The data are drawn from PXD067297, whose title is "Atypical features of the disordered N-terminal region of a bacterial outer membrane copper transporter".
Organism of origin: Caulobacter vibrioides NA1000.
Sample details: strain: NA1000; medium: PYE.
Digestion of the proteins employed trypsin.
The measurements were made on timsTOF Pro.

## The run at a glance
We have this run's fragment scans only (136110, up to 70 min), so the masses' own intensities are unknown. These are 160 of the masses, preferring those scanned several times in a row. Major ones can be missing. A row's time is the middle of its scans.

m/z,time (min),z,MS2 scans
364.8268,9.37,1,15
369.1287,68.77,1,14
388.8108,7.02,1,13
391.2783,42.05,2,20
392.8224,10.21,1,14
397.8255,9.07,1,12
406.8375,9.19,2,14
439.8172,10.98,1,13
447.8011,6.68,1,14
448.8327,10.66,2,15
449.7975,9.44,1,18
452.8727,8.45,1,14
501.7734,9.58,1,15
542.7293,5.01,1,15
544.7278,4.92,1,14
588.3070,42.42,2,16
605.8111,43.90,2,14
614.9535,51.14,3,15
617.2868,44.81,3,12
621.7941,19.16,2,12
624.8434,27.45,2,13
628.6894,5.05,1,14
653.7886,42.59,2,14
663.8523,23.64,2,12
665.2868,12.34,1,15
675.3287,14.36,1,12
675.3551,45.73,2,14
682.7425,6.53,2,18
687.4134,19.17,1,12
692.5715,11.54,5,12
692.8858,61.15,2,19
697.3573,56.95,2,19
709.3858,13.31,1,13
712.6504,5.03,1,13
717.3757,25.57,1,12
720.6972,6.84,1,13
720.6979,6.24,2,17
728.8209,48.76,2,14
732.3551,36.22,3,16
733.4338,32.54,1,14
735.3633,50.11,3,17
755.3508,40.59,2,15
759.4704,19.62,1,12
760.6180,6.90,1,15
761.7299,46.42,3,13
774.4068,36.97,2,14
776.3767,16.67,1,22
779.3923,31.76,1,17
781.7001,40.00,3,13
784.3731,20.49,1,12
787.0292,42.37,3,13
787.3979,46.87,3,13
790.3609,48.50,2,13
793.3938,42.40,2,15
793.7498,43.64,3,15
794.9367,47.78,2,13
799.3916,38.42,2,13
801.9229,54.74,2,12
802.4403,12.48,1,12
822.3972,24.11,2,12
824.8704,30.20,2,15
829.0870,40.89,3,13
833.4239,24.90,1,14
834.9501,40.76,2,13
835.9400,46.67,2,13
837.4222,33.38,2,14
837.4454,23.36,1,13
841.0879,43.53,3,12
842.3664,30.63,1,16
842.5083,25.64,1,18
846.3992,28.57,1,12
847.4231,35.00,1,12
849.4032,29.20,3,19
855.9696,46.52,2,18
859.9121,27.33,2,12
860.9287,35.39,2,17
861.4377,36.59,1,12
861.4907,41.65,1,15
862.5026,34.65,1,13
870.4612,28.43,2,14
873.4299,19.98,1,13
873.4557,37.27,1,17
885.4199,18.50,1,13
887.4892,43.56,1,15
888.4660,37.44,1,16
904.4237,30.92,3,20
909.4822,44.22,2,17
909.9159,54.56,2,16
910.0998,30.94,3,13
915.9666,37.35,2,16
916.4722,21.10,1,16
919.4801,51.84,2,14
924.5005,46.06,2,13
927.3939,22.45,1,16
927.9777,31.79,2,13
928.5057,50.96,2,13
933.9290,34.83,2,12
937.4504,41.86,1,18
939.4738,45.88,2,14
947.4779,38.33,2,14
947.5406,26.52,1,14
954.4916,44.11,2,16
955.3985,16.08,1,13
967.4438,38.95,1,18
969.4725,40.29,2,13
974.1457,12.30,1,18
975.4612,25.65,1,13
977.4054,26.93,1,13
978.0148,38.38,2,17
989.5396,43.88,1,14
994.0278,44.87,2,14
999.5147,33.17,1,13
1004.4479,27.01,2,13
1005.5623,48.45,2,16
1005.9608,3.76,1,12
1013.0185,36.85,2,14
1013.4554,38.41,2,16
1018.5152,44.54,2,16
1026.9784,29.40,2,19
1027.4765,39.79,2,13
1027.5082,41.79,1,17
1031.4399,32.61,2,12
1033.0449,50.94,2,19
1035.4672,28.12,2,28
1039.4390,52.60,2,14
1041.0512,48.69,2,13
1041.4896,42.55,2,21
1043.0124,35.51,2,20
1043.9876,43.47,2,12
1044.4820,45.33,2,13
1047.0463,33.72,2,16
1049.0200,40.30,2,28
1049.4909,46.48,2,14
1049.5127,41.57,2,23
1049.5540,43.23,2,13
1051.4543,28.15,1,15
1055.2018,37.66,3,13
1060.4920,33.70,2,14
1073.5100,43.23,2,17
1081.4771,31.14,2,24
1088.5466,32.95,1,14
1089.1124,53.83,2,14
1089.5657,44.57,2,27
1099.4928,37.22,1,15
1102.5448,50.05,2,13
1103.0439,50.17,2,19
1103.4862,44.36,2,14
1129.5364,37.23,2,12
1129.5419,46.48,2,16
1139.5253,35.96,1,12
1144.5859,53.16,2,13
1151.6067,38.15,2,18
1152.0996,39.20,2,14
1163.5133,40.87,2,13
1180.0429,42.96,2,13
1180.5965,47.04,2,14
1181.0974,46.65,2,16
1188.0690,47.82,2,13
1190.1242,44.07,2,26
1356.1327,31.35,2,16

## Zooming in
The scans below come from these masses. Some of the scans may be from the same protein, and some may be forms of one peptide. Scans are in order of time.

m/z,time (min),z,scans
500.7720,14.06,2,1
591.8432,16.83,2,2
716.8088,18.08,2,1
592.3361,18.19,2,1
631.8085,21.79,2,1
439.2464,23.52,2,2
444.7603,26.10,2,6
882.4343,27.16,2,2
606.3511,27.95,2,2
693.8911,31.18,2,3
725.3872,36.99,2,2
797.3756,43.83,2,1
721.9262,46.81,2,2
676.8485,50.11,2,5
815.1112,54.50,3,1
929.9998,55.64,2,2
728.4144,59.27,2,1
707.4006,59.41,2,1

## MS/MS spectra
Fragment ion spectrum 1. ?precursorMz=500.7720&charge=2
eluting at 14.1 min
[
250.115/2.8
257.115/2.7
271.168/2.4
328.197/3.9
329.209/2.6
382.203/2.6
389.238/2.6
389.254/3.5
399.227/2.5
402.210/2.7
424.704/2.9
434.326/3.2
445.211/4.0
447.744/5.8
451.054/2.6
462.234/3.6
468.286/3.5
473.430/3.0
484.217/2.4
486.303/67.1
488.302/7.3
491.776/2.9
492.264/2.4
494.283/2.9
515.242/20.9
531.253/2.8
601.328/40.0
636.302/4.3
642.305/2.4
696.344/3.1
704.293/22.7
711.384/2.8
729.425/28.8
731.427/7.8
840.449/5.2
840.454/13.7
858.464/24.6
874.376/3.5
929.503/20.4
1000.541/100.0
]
Rank 1: AAEKDPTIR
Conf.: very high, 99%
Alternatives: none close
From: Enoyl-CoA hydratase (CCNA_00401, A0A0H3C585)
Fragment matches: {"389.25": "y3", "486.30": "y4", "601.33": "y5", "729.43": "y6", "858.46": "y7", "929.50": "y8", "515.24": "b5", "468.29": "y4-H2O", "840.45": "y7-H2O", "382.20": "b4-H2O", "492.26": "parent-NH3 2+", "1000.54": "parent"}

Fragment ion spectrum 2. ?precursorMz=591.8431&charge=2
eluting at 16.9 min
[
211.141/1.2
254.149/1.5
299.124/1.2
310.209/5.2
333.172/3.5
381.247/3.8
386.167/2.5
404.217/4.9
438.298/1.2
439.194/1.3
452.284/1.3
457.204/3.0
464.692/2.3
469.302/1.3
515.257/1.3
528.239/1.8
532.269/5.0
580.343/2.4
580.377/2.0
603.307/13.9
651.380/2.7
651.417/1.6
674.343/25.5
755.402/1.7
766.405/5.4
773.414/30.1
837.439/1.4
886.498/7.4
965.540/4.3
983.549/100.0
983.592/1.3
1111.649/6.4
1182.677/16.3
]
Rank 1: AKPIVAAQADAK
Conf.: very high, 99%
Alternatives: none close
From: Phosphoserine phosphatase (CCNA_02182, A0A0H3C974)
Fragment matches: {"333.17": "y3", "404.22": "y4", "532.27": "y5", "603.31": "y6", "674.34": "y7", "773.41": "y8", "886.50": "y9", "983.55": "y10", "1111.65": "y11", "580.38": "b6", "651.42": "b7", "965.54": "b10", "755.40": "y8-H2O", "1182.68": "parent", "310.21": "int(PIV)", "381.25": "int(PIVA)", "386.17": "int(AQAD)", "452.28": "int(PIVAA)", "580.34": "int(PIVAAQ)"}

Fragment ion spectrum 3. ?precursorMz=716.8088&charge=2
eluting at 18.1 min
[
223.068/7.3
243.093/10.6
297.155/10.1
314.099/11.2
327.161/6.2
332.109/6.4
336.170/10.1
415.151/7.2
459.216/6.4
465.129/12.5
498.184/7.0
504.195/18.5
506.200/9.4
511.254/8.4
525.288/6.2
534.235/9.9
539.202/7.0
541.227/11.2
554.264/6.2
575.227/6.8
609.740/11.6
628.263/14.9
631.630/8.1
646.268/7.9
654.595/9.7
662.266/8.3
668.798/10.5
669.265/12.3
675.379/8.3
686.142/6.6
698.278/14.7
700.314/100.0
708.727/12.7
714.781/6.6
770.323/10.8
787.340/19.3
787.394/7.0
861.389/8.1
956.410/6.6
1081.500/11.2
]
Rank 1: SEDTAAASPPASAEE
Conf.: high, 90%
Alternatives: none close
From: Transcriptional regulator IolR (iolR, A0A0H3C954)
Fragment matches: {"506.20": "y5", "700.31": "y7", "787.34": "y8", "332.11": "b3", "504.20": "b5", "575.23": "b6", "646.27": "b7", "314.10": "b3-H2O", "415.15": "b4-H2O", "628.26": "b7-H2O"}

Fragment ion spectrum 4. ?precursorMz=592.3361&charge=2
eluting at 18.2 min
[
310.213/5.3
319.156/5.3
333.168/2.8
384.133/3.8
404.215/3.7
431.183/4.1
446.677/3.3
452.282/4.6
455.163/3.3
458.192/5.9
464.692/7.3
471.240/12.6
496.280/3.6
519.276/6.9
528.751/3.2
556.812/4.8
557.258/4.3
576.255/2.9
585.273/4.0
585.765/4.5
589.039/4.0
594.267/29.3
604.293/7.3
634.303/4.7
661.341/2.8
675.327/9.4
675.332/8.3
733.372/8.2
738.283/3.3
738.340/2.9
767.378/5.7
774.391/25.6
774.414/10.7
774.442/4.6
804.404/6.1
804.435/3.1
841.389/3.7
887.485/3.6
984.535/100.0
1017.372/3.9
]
Relative to scan 2, this peptide measures about 0.99 Da heavier. The peaks in common include scan 2's y4. Moved by the same mass: that scan's y6 to 604.29, y7 to 675.33, y8 to 774.39, y9 to 887.49, y10 to 984.54.
Rank 1: AKPIVAAQ(deam)ADAK
Conf.: high, 95%
Alternatives: none close
From: Phosphoserine phosphatase (CCNA_02182, A0A0H3C974)
Fragment matches: {"404.22": "y4", "604.29": "y6", "675.33": "y7", "774.39": "y8", "887.49": "y9", "984.54": "y10", "556.81": "y11 2+", "519.28": "b11 2+", "310.21": "int(PIV)"}

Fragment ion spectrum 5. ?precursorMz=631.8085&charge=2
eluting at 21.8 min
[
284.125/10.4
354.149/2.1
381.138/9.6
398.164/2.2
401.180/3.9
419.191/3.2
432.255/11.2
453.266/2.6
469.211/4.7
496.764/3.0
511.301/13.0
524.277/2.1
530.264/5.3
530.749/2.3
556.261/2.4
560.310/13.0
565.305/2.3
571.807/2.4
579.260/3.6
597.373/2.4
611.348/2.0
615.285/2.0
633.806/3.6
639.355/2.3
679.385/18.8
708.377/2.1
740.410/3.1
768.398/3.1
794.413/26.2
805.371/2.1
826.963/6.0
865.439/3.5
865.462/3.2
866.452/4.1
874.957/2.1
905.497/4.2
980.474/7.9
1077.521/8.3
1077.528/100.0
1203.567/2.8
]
Rank 1: ANPDAYAQAVSR
Conf.: very high, 99%
Alternatives: none close
From: Phosphoserine phosphatase (CCNA_02182, A0A0H3C974)
Fragment matches: {"432.26": "y4", "560.31": "y5", "794.41": "y7", "980.47": "y9", "1077.53": "y10", "398.16": "b4", "530.26": "y10-H2O 2+", "530.75": "y10-NH3 2+", "381.14": "b4-NH3", "284.13": "int(PDA)"}

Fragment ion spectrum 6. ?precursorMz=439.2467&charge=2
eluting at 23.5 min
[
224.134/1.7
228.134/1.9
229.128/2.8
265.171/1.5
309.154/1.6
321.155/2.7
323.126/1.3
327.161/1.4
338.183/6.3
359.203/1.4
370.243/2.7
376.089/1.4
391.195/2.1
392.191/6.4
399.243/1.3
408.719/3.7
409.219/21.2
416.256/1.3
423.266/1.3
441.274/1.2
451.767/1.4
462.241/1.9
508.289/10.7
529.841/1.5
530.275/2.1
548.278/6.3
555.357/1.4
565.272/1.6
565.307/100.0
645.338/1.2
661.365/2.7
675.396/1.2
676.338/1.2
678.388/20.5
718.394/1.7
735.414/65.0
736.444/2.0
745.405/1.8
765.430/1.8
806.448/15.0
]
Rank 1: AAGLGVAYR
Conf.: very high, 99%
Alternatives: none close
From: Phosphoserine phosphatase (CCNA_02182, A0A0H3C974)
Fragment matches: {"338.18": "y2", "409.22": "y3", "508.29": "y4", "565.31": "y5", "678.39": "y6", "735.41": "y7", "806.45": "y8", "321.16": "y2-NH3", "392.19": "y3-NH3", "548.28": "y5-NH3", "661.37": "y6-NH3", "718.39": "y7-NH3", "228.13": "int(GLG)", "391.20": "int(GVAY)"}

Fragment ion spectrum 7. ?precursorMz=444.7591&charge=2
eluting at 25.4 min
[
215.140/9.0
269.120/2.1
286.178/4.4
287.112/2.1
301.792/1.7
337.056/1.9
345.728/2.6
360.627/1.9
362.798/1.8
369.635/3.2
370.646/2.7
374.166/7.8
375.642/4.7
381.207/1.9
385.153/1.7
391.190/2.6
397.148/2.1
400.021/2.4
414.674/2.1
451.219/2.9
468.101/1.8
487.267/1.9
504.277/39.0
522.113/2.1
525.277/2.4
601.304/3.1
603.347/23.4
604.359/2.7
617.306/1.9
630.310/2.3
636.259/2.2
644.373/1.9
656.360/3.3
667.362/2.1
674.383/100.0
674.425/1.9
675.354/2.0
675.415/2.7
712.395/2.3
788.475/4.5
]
Rank 1: TLAVISER
Conf.: very high, 98%
Alternatives: none close
From: Transcriptional regulator IolR (iolR, A0A0H3C954)
Fragment matches: {"391.19": "y3", "504.28": "y4", "603.35": "y5", "674.38": "y6", "215.14": "b2", "286.18": "b3", "374.17": "y3-NH3"}

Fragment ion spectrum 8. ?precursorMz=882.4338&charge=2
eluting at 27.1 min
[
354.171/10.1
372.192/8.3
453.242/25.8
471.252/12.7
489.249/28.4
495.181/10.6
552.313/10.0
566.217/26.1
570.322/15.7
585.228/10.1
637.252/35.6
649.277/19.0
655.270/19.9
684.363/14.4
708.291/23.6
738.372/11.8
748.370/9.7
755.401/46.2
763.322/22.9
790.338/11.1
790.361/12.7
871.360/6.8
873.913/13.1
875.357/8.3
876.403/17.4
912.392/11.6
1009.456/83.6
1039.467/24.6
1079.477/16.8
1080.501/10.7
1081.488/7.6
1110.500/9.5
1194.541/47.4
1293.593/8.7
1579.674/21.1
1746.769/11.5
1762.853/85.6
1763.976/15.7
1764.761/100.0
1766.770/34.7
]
Rank 1: NGVTVVNAPGTVDSDYR
Conf.: high, 90%
Alternatives: none close
From: Deoxyuridine 5'-triphosphate nucleotidohydrolase (dut, B8GVZ0)
Fragment matches: {"655.27": "y5", "912.39": "y8", "1009.46": "y9", "1080.50": "y10", "1194.54": "y11", "1293.59": "y12", "372.19": "b4", "471.25": "b5", "570.32": "b6", "684.36": "b7", "755.40": "b8", "637.25": "y5-H2O", "354.17": "b4-H2O", "453.24": "b5-H2O", "552.31": "b6-H2O", "738.37": "b8-NH3", "873.91": "parent-NH3 2+"}
Likely co-fragmented peptide: EGPGGDAAAYINC(cam)PMNK (2+), giving y4 489.25, y5 649.28, y6 763.32, y7 876.40, y8 1039.47, y9 1110.50

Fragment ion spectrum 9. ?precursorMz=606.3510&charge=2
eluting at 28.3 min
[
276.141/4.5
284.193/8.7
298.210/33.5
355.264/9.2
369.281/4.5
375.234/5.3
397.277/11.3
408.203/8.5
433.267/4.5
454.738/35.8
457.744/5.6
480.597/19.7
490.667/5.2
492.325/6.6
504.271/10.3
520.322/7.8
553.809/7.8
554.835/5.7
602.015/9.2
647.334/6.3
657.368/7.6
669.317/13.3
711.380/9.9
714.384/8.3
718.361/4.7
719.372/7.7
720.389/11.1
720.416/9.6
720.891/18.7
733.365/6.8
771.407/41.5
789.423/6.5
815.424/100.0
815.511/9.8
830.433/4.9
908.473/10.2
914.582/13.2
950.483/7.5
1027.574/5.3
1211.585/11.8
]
Rank 1: AILVPAGTENVK
Conf.: high, 90%
Alternatives: none close
From: Acetyltransferase component of pyruvate dehydrogenase complex (CCNA_01803, A0A0H3C893)
Fragment matches: {"647.33": "y6", "718.36": "y7", "815.42": "y8", "457.74": "y9 2+", "1027.57": "y10", "298.21": "b3", "397.28": "b4", "369.28": "a4"}

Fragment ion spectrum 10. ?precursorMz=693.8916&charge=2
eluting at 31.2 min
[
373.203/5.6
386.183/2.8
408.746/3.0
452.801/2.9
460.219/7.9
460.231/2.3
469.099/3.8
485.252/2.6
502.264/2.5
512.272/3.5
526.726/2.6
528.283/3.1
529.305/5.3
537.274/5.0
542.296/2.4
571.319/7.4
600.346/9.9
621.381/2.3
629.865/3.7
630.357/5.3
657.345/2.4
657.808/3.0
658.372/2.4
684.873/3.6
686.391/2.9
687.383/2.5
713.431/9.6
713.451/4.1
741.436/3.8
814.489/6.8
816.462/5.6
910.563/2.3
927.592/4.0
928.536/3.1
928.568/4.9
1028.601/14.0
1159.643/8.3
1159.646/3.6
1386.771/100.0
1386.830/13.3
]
Rank 1: AGVMTLTLARPEK
Conf.: moderate, 65%
Alternatives: AGVMTITLARPEK (very low, 30%)
From: Enoyl-CoA hydratase (CCNA_00401, A0A0H3C585)
Fragment matches (first sequence): {"373.20": "y3", "529.31": "y4", "600.35": "y5", "713.43": "y6", "814.49": "y7", "1028.60": "y9", "1159.65": "y10", "629.87": "y11 2+", "658.37": "y12 2+", "460.22": "b5", "571.32": "y10-H2O 2+", "1386.77": "parent"}

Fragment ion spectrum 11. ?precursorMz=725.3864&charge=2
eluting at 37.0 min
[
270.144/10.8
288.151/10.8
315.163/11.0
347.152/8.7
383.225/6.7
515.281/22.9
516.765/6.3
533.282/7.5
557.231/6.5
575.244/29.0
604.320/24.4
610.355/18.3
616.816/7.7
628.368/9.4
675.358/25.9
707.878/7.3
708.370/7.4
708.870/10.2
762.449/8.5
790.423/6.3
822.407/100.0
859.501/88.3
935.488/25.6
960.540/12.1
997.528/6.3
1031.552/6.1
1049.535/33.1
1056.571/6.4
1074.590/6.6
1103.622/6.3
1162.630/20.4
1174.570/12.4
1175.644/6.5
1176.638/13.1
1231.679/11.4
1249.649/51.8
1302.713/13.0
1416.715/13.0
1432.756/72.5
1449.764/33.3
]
Rank 1: TVSINIPHQLGAAE
Conf.: very high, 99%
Alternatives: none close
From: Polyhydroxyalkanoic acid system protein (CCNA_03213, A0A0H3CCJ7)
Fragment matches: {"347.15": "y4", "822.41": "y8", "935.49": "y9", "1049.54": "y10", "1162.63": "y11", "1249.65": "y12", "288.15": "b3", "515.28": "b5", "628.37": "b6", "1103.62": "b10", "1231.68": "b12", "1302.71": "b13", "516.77": "y10-NH3 2+", "616.82": "y12-NH3 2+", "270.14": "b3-H2O", "383.23": "b4-H2O", "610.36": "b6-H2O", "1449.76": "parent", "315.16": "int(SIN)", "533.28": "int(PHQLG)", "604.32": "int(PHQLGA)"}

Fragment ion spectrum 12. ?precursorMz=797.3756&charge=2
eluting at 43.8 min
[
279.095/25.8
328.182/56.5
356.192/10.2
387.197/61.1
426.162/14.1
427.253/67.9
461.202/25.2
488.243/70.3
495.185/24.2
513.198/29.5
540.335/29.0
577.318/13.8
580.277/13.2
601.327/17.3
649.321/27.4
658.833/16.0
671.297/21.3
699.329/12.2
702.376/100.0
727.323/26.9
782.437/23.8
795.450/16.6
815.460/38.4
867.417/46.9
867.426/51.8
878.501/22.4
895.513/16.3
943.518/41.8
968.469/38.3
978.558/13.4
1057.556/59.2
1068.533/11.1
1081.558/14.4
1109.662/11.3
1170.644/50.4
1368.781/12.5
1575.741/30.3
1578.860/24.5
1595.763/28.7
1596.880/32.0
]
Rank 1: YDFSLTPVDHLSAE
Conf.: high, 90%
Alternatives: none close
From: Anhydro-N-acetylmuramic acid kinase (anmK, Q9A757)
Fragment matches: {"671.30": "y6", "867.42": "y8", "968.47": "y9", "1081.56": "y10", "279.10": "b2", "426.16": "b3", "513.20": "b4", "727.32": "b6", "649.32": "y12-H2O 2+", "495.19": "b4-H2O", "699.33": "a6"}

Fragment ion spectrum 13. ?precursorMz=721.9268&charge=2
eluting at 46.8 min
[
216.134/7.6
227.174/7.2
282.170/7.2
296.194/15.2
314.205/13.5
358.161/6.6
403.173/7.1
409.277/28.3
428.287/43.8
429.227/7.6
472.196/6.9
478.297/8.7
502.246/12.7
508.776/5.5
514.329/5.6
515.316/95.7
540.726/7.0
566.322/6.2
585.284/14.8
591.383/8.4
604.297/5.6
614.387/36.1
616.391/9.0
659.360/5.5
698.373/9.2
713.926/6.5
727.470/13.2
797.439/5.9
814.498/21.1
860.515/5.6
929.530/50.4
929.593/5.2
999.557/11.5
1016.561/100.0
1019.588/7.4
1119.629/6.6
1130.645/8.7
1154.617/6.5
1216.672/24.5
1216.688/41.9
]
Rank 1: ILSISDSLVSPIAK
Conf.: very high, 99%
Alternatives: none close
From: Transcriptional regulator IolR (iolR, A0A0H3C954)
Fragment matches: {"428.29": "y4", "515.32": "y5", "614.39": "y6", "727.47": "y7", "814.50": "y8", "929.53": "y9", "1016.56": "y10", "508.78": "y10 2+", "1216.67": "y12", "227.17": "b2", "314.21": "b3", "514.33": "b5", "296.19": "b3-H2O", "409.28": "b4-H2O", "698.37": "b7-H2O"}

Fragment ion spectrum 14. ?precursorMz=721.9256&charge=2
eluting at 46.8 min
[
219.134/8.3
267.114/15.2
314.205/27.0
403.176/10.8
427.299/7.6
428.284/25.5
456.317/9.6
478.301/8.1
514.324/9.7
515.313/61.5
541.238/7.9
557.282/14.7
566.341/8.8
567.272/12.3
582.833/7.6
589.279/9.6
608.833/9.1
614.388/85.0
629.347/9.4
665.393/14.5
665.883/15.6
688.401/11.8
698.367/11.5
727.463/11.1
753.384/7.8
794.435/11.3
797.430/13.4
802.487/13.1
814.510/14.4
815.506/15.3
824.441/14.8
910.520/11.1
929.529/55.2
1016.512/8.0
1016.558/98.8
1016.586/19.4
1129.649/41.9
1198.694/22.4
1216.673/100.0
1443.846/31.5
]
The same precursor as scan 13 and at about the same time. Recurring here: that scan's y4, y5, y6, y7, y8, y9, y10 and y12.
Rank 1: ILSISDSLVSPIAK
Conf.: very high, 99%
Alternatives: none close
From: Transcriptional regulator IolR (iolR, A0A0H3C954)
Fragment matches: {"428.28": "y4", "515.31": "y5", "614.39": "y6", "727.46": "y7", "814.51": "y8", "929.53": "y9", "1016.56": "y10", "1129.65": "y11", "1216.67": "y12", "608.83": "y12 2+", "665.39": "y13 2+", "314.21": "b3", "427.30": "b4", "514.32": "b5", "629.35": "b6", "698.37": "b7-H2O", "910.52": "b9-H2O"}

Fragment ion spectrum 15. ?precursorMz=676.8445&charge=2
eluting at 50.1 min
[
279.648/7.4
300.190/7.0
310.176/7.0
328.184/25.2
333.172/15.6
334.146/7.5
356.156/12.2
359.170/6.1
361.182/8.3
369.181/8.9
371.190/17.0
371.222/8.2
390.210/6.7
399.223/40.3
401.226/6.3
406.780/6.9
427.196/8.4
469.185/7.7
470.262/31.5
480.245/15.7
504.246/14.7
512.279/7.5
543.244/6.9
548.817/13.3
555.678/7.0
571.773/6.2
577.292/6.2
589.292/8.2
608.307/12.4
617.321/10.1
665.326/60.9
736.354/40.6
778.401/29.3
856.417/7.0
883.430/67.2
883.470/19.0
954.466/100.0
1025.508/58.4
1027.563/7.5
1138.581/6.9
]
Rank 1: DVLAAFAGQFADK
Conf.: very high, 99%
Alternatives: none close
From: DUF4440 domain-containing protein (CCNA_01138, A0A0H3C5P9)
Fragment matches: {"333.17": "y3", "480.25": "y4", "608.31": "y5", "665.33": "y6", "736.35": "y7", "883.43": "y8", "954.47": "y9", "1025.51": "y10", "1138.58": "y11", "328.18": "b3", "399.22": "b4", "470.26": "b5", "617.32": "b6", "504.25": "y10-H2O 2+", "310.18": "b3-H2O", "856.42": "b9-NH3", "300.19": "a3"}

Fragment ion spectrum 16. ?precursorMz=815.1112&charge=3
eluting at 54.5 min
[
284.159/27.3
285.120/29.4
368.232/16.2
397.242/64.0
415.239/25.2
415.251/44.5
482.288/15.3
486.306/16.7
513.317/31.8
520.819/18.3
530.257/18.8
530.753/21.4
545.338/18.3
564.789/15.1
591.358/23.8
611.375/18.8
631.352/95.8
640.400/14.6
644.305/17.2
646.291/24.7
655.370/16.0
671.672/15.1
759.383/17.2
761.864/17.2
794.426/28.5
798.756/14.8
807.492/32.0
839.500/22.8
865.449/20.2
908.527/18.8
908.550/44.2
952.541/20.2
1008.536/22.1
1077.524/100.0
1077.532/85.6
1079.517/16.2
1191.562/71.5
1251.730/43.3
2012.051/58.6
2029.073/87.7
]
Rank 1: LSTIPTVLTVVGANPDAYAQAVSR
Conf.: high, 85%
Alternatives: none close
From: Phosphoserine phosphatase (CCNA_02182, A0A0H3C974)
Fragment matches: {"631.35": "y6", "794.43": "y7", "865.45": "y8", "1077.53": "y10", "1191.56": "y11", "759.38": "y15 2+", "2029.07": "y20", "415.25": "b4", "2012.05": "b20", "530.26": "y10-H2O 2+", "530.75": "y10-NH3 2+", "284.16": "b3-H2O", "397.24": "b4-H2O", "807.49": "b8-H2O", "908.55": "b9-H2O", "611.38": "int(PTVLTV)"}

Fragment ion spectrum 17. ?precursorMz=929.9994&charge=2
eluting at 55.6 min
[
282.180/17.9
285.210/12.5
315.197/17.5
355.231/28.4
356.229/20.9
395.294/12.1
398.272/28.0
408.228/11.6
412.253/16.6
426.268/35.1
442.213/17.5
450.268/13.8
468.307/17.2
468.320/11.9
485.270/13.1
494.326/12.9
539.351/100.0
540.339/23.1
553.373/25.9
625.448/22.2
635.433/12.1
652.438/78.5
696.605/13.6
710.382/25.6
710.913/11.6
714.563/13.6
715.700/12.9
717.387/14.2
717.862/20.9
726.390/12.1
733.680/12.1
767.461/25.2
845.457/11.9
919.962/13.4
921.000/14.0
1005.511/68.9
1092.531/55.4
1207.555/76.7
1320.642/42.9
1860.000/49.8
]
Rank 1: AVLAALLDSPYFDAPAPK
Conf.: high, 90%
Alternatives: none close
From: Anhydro-N-acetylmuramic acid kinase (anmK, Q9A757)
Fragment matches: {"315.20": "y3", "412.25": "y4", "1092.53": "y10", "1207.56": "y11", "1320.64": "y12", "355.23": "b4", "426.27": "b5", "539.35": "b6", "652.44": "b7", "767.46": "b8", "398.27": "a5"}

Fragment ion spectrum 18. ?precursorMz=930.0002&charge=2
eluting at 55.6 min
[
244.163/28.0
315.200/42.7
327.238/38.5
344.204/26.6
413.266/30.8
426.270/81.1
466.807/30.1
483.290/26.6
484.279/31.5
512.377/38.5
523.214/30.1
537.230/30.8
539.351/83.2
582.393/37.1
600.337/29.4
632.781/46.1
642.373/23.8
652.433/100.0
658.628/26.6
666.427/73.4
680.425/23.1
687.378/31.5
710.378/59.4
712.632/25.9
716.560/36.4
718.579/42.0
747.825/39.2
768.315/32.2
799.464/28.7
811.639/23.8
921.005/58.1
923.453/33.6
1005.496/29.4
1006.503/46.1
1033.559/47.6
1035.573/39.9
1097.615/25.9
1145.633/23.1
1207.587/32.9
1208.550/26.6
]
Same precursor as scan 17 and at about the same time. Shared peaks include scan 17's b5, b6, b7 and y3.
Rank 1: AVLAALLDSPYFDAPAPK
Conf.: low, 60%
Alternatives: none close
From: Anhydro-N-acetylmuramic acid kinase (anmK, Q9A757), if the peptide is right
Fragment matches: {"244.16": "y2", "315.20": "y3", "483.29": "y5", "1005.50": "y9", "426.27": "b5", "539.35": "b6", "652.43": "b7", "523.21": "int(PYFD)"}

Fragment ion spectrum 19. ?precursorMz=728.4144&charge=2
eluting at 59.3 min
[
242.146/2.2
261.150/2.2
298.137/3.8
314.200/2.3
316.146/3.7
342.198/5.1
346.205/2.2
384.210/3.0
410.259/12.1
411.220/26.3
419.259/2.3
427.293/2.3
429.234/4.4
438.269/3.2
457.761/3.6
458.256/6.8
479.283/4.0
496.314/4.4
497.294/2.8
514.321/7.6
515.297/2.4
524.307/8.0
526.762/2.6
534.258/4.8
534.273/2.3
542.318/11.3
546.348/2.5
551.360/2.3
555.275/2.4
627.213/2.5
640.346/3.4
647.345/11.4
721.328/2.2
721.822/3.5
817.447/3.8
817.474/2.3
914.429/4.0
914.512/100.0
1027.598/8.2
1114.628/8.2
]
Rank 1: LDLSLPGLLGMAAGK
Conf.: very high, 99%
Alternatives: none close
From: Polyhydroxyalkanoic acid system protein (CCNA_03213, A0A0H3CCJ7)
Fragment matches: {"346.21": "y4", "534.27": "y6", "647.35": "y7", "817.45": "y9", "914.51": "y10", "457.76": "y10 2+", "1027.60": "y11", "1114.63": "y12", "342.20": "b3", "429.23": "b4", "542.32": "b5", "411.22": "b4-H2O", "524.31": "b5-H2O", "514.32": "a5", "438.27": "int(PGLLG)"}

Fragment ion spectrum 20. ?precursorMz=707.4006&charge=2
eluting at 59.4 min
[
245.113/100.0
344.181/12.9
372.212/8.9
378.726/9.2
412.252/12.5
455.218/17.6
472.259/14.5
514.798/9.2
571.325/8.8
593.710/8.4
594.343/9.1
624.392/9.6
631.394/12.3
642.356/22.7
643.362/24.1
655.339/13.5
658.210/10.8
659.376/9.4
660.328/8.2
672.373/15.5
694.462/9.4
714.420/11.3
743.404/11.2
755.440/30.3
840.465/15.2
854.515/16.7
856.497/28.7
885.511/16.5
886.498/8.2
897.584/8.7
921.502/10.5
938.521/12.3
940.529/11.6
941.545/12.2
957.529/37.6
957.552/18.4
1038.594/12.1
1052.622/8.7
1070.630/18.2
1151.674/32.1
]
Rank 1: LTTPFVNLALVPE
Conf.: very high, 99%
Alternatives: none close
From: Enoyl-CoA hydratase (CCNA_00401, A0A0H3C585)
Fragment matches: {"245.11": "y2", "344.18": "y3", "755.44": "y7", "854.52": "y8", "659.38": "b6", "886.50": "b8", "957.53": "b9", "1070.63": "b10", "940.53": "b9-NH3", "1052.62": "b10-H2O", "1151.67": "b11-H2O", "412.25": "int(NLAL)", "571.33": "int(PFVNL)", "642.36": "int(PFVNLA)"}

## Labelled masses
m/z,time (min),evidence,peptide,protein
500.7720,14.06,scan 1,AAEKDPTIR,Enoyl-CoA hydratase (A0A0H3C585)
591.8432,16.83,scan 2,AKPIVAAQADAK,Phosphoserine phosphatase (A0A0H3C974)
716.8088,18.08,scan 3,SEDTAAASPPASAEE,iolR
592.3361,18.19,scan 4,AKPIVAAQ(deam)ADAK,Phosphoserine phosphatase (A0A0H3C974)
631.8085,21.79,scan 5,ANPDAYAQAVSR,Phosphoserine phosphatase (A0A0H3C974)
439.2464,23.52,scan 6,AAGLGVAYR,Phosphoserine phosphatase (A0A0H3C974)
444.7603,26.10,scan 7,TLAVISER,iolR
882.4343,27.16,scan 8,NGVTVVNAPGTVDSDYR,dut
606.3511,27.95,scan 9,AILVPAGTENVK,Acetyltransferase component of pyruvate dehydrogenase complex (A0A0H3C893)
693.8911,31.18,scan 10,AGVMTLTLARPEK (I or L uncertain),Enoyl-CoA hydratase (A0A0H3C585)
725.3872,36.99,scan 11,TVSINIPHQLGAAE,Polyhydroxyalkanoic acid system protein (A0A0H3CCJ7)
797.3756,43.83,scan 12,YDFSLTPVDHLSAE,anmK
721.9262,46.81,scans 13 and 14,ILSISDSLVSPIAK,iolR
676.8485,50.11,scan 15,DVLAAFAGQFADK,DUF4440 domain-containing protein (A0A0H3C5P9)
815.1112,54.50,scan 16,LSTIPTVLTVVGANPDAYAQAVSR,Phosphoserine phosphatase (A0A0H3C974)
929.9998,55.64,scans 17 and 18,AVLAALLDSPYFDAPAPK,anmK
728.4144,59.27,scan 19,LDLSLPGLLGMAAGK,Polyhydroxyalkanoic acid system protein (A0A0H3CCJ7)
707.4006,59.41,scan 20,LTTPFVNLALVPE,Enoyl-CoA hydratase (A0A0H3C585)

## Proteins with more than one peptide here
- Scans 1, 10 and 20: 3 peptides of Enoyl-CoA hydratase (CCNA_00401, A0A0H3C585). These scans cover residues 11-23, 41-49 and 127-139 of its 256 residues.
- Scans 2, 4, 5, 6 and 16: 4 peptides of Phosphoserine phosphatase (CCNA_02182, A0A0H3C974). These scans cover residues 4-27 and 250-270 of its 292 residues.
- Scans 3, 7, 13 and 14: 3 peptides of Transcriptional regulator IolR (iolR, A0A0H3C954). These scans cover residues 2-16, 50-57 and 230-243 of its 291 residues.
- Scans 11 and 19: 2 peptides of Polyhydroxyalkanoic acid system protein (CCNA_03213, A0A0H3CCJ7). These scans cover residues 4-17 and 74-88 of its 102 residues.
- Scans 12 and 17: 2 peptides of Anhydro-N-acetylmuramic acid kinase (anmK, Q9A757). These scans cover residues 230-247 and 252-265 of its 371 residues. Scan 18 may belong here too.